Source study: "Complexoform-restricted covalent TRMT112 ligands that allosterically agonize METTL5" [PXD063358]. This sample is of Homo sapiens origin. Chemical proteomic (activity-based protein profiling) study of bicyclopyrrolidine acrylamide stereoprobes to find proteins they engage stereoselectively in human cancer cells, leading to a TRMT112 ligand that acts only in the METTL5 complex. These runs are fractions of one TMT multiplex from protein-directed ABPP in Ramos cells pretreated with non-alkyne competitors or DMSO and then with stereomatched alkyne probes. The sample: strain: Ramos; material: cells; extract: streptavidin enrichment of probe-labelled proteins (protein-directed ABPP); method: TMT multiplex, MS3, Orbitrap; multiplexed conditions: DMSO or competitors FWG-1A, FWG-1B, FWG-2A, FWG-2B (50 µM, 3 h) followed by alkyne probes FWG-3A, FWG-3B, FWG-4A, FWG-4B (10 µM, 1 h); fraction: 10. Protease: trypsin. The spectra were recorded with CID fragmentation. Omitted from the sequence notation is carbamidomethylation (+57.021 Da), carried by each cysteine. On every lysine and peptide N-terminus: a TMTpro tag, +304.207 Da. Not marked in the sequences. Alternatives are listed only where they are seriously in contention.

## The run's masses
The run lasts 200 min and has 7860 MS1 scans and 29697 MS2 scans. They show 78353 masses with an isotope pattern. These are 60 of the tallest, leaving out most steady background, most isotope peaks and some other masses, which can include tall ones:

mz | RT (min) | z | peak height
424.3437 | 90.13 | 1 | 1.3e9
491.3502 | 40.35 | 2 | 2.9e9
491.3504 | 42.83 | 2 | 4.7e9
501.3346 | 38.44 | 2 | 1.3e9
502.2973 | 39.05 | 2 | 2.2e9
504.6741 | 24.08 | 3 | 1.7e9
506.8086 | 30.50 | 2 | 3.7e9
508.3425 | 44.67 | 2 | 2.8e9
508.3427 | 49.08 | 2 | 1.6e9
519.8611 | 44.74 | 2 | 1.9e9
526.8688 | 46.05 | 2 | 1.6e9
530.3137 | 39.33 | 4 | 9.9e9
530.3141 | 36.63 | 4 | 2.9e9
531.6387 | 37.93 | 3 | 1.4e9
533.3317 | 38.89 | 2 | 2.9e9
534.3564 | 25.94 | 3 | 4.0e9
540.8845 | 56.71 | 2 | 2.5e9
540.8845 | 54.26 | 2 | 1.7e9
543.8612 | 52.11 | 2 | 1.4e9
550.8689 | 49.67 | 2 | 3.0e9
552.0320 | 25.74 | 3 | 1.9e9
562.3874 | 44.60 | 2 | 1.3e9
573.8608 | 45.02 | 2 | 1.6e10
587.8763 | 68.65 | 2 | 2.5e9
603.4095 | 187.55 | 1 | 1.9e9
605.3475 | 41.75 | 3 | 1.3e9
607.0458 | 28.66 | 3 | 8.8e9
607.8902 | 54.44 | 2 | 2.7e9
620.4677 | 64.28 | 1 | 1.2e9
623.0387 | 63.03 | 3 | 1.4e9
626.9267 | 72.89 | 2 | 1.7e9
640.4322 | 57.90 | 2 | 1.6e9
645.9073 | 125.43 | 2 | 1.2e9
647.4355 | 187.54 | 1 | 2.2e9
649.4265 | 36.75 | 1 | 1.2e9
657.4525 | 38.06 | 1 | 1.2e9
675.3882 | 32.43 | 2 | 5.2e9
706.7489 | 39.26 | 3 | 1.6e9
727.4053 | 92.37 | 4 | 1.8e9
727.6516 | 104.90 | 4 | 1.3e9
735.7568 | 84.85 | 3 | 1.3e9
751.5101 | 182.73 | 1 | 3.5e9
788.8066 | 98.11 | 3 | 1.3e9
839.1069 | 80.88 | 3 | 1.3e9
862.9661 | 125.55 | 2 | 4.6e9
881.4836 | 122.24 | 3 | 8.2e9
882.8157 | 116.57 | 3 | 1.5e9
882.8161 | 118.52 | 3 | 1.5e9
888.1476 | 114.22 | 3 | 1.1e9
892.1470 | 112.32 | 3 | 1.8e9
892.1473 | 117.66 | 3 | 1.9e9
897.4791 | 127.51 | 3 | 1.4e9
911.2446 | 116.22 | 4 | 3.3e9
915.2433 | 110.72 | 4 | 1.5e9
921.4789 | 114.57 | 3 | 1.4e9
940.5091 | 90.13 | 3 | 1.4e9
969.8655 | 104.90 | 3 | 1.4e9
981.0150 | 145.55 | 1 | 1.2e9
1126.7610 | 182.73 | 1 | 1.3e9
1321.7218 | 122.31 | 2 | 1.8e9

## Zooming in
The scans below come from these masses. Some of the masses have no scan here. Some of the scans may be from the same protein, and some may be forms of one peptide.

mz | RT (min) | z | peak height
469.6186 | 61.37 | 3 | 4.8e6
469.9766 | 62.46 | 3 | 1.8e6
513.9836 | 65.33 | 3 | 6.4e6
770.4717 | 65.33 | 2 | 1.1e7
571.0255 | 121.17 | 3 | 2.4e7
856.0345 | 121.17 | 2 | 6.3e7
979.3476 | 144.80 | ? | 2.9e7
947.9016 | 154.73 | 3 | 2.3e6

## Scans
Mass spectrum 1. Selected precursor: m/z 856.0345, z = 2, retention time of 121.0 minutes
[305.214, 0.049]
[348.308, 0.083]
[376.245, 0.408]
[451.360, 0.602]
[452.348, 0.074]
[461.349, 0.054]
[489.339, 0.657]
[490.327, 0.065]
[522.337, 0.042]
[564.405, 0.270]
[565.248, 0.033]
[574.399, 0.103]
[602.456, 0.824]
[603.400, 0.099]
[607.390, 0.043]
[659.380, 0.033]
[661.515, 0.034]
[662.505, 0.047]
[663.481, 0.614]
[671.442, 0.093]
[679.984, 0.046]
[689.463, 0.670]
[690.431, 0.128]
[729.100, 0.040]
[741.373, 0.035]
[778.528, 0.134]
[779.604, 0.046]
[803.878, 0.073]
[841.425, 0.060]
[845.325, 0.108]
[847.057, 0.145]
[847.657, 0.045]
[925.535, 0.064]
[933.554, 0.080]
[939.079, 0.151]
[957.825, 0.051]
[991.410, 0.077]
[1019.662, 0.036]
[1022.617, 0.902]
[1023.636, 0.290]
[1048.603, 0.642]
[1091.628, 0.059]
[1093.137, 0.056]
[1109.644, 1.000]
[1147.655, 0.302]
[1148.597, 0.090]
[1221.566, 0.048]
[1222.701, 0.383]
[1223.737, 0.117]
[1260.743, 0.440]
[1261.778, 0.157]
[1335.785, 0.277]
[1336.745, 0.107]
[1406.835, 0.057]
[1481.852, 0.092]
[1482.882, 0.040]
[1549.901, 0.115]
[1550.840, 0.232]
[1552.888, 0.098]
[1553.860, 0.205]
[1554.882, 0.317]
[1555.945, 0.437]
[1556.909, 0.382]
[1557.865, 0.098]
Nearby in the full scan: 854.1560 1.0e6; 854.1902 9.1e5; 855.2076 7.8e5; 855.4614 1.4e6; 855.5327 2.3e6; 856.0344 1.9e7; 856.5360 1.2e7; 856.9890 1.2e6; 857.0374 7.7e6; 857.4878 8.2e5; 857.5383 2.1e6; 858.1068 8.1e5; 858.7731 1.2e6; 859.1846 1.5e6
Matches:
  ALISPFDVIK, 99%
Protein: Mitochondrial thiamine pyrophosphate carrier (SLC25A19, Q9HC21)
Fragment ions:
- 305.214: tag ion
- 376.245: b(1)
- 461.349: a(2)
- 489.339: b(2)
- 564.405: y(2)
- 574.399: a(3)
- 659.380: y(9)-H2O 2+
- 663.481: y(3)
- 671.442: b(4)-H2O
- 689.463: b(4)
- 778.528: y(4)
- 847.057: p-H2O 2+
- 925.535: y(5)
- 933.554: b(6)
- 1022.617: y(6)
- 1023.636: y(6) M+1
- 1048.603: b(7)
- 1091.628: y(7)-H2O
- 1109.644: y(7)
- 1147.655: b(8)
- 1222.701: y(8)
- 1260.743: b(9)
- 1335.785: y(9)

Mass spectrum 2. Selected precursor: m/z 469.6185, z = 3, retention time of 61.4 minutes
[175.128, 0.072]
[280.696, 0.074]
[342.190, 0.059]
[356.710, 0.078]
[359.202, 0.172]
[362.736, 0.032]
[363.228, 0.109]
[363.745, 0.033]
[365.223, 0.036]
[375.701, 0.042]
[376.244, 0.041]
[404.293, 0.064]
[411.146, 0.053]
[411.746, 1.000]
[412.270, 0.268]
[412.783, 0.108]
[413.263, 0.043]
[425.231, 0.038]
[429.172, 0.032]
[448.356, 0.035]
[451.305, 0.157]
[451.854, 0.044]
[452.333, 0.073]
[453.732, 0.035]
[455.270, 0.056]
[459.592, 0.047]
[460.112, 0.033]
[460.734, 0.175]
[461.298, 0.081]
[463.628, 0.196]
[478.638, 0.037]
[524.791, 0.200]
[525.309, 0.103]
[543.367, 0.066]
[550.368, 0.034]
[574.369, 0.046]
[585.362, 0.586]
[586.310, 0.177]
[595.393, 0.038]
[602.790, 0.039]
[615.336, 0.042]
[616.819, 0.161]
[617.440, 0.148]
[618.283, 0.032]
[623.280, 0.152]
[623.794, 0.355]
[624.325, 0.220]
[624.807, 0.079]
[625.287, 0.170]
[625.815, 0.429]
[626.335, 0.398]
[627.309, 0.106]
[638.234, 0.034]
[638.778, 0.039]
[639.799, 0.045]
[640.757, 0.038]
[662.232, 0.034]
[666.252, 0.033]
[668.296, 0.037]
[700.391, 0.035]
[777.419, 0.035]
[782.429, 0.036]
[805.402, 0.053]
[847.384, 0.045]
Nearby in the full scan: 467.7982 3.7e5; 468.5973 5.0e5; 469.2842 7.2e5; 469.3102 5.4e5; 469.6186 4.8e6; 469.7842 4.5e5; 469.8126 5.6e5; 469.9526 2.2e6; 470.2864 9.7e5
Matches:
  VRFDILPSR, 98%
Protein: Protein-glutamine gamma-glutamyltransferase E (TGM3, Q08188)
Fragment ions:
- 280.696: b(2) 2+
- 342.190: y(3)-NH3
- 359.202: y(3)
- 404.293: b(1)
- 411.746: b(4) 2+
- 455.270: y(4)-NH3
- 463.628: p-H2O 3+
- 543.367: b(2)-NH3
- 585.362: y(5)
- 700.391: y(6)

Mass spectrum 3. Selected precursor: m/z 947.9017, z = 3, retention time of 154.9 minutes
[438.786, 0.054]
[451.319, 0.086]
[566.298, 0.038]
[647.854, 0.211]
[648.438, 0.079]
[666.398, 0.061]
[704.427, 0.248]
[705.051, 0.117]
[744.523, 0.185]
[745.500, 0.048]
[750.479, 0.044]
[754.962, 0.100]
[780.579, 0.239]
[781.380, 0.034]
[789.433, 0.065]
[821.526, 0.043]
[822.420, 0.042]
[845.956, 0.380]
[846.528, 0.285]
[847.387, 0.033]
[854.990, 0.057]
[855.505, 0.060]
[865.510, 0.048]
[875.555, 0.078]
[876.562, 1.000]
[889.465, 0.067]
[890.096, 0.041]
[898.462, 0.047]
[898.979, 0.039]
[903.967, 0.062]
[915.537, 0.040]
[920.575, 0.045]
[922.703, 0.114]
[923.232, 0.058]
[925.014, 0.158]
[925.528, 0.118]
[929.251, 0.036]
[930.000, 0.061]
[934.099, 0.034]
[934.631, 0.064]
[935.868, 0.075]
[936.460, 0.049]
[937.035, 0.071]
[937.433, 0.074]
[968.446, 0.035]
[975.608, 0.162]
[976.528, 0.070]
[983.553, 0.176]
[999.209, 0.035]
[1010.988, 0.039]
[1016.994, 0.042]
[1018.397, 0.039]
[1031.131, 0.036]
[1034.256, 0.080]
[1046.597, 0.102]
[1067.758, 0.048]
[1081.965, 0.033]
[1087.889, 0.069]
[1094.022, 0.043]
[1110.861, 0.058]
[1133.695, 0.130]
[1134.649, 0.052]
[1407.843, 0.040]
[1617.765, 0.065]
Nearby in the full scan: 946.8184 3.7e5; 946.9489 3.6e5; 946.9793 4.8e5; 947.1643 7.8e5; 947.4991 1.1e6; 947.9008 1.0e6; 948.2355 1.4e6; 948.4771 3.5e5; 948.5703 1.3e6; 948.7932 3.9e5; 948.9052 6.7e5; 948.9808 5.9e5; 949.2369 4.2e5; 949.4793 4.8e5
Matches:
  VLNLPPENLITSISAVPISQK, 90%
Protein: Probable arginine--tRNA ligase, mitochondrial (RARS2, Q5T160)
Fragment ions:
- 438.786: y(5) 2+
- 451.319: y(1)
- 666.398: y(3)
- 744.523: b(4)
- 876.562: y(5)
- 920.575: b(6)-H2O
- 975.608: y(6)
- 1133.695: y(8)
- 1407.843: b(10)

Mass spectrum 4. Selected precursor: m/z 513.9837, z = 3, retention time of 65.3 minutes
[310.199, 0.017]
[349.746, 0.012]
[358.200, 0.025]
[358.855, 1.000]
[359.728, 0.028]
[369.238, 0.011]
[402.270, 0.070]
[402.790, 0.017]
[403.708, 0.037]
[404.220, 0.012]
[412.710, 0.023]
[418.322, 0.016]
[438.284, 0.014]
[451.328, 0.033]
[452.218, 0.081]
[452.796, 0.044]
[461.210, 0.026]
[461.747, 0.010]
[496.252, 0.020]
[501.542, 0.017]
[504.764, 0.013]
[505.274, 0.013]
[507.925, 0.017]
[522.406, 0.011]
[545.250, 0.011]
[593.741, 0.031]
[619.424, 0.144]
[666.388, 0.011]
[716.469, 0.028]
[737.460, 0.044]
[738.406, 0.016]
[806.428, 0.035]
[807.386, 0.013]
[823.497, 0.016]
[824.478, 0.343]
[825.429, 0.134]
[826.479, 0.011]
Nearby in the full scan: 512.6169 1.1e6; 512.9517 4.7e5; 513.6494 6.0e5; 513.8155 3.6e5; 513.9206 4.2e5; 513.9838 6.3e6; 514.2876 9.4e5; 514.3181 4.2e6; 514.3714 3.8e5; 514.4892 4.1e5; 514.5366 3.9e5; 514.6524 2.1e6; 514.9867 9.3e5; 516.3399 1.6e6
Matches:
  TLFASPPAK, 99%
Protein: Nuclear envelope pore membrane protein POM 121C (POM121C, A8CG34)
Fragment ions:
- 310.199: y(3) 2+
- 402.270: y(5) 2+
- 451.328: y(1)
- 619.424: y(3)
- 666.388: b(3)
- 716.469: y(4)
- 737.460: b(4)
- 824.478: b(5)

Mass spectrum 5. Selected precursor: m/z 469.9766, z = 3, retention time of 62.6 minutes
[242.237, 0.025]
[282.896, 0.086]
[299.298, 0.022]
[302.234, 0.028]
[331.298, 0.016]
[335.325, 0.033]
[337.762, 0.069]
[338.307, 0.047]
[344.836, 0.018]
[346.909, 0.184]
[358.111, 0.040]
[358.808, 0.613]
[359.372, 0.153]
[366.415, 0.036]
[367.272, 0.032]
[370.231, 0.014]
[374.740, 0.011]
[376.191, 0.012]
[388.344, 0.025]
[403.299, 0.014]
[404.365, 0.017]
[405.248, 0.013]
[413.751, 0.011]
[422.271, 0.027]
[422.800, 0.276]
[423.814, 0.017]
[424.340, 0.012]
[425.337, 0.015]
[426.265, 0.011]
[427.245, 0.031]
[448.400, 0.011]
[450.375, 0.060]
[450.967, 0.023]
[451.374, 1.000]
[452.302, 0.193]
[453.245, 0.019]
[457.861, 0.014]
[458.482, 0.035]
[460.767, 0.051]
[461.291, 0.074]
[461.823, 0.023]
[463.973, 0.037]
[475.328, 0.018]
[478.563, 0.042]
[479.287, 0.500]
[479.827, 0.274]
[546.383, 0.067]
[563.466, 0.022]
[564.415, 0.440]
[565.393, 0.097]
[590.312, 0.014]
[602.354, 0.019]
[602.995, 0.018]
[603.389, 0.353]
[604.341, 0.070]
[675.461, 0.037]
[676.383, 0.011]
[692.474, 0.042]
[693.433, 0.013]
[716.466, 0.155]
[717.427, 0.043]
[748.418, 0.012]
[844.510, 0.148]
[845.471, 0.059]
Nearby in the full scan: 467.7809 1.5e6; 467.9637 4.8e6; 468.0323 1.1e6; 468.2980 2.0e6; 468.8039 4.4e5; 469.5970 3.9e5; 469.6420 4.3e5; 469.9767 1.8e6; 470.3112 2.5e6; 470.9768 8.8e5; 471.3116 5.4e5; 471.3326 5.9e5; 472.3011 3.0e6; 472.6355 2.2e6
Matches:
  VAAGLQIK, 80%
Protein: Importin subunit beta-1 (KPNB1, Q14974), if the peptide is right
Fragment ions:
- 475.328: b(2)
- 564.415: y(2)
- 603.389: b(4)
- 692.474: y(3)
- 716.466: b(5)

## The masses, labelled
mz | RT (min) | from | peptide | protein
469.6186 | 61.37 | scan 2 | VRFDILPSR | TGM3
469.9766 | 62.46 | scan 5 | VAAGLQIK (uncertain) | KPNB1, if the peptide is right
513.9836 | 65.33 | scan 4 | TLFASPPAK | POM121C
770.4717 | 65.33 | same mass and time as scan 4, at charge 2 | TLFASPPAK | POM121C
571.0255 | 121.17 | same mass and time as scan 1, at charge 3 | ALISPFDVIK | SLC25A19
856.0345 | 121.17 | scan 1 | ALISPFDVIK | SLC25A19
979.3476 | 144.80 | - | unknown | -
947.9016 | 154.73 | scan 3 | VLNLPPENLITSISAVPISQK | RARS2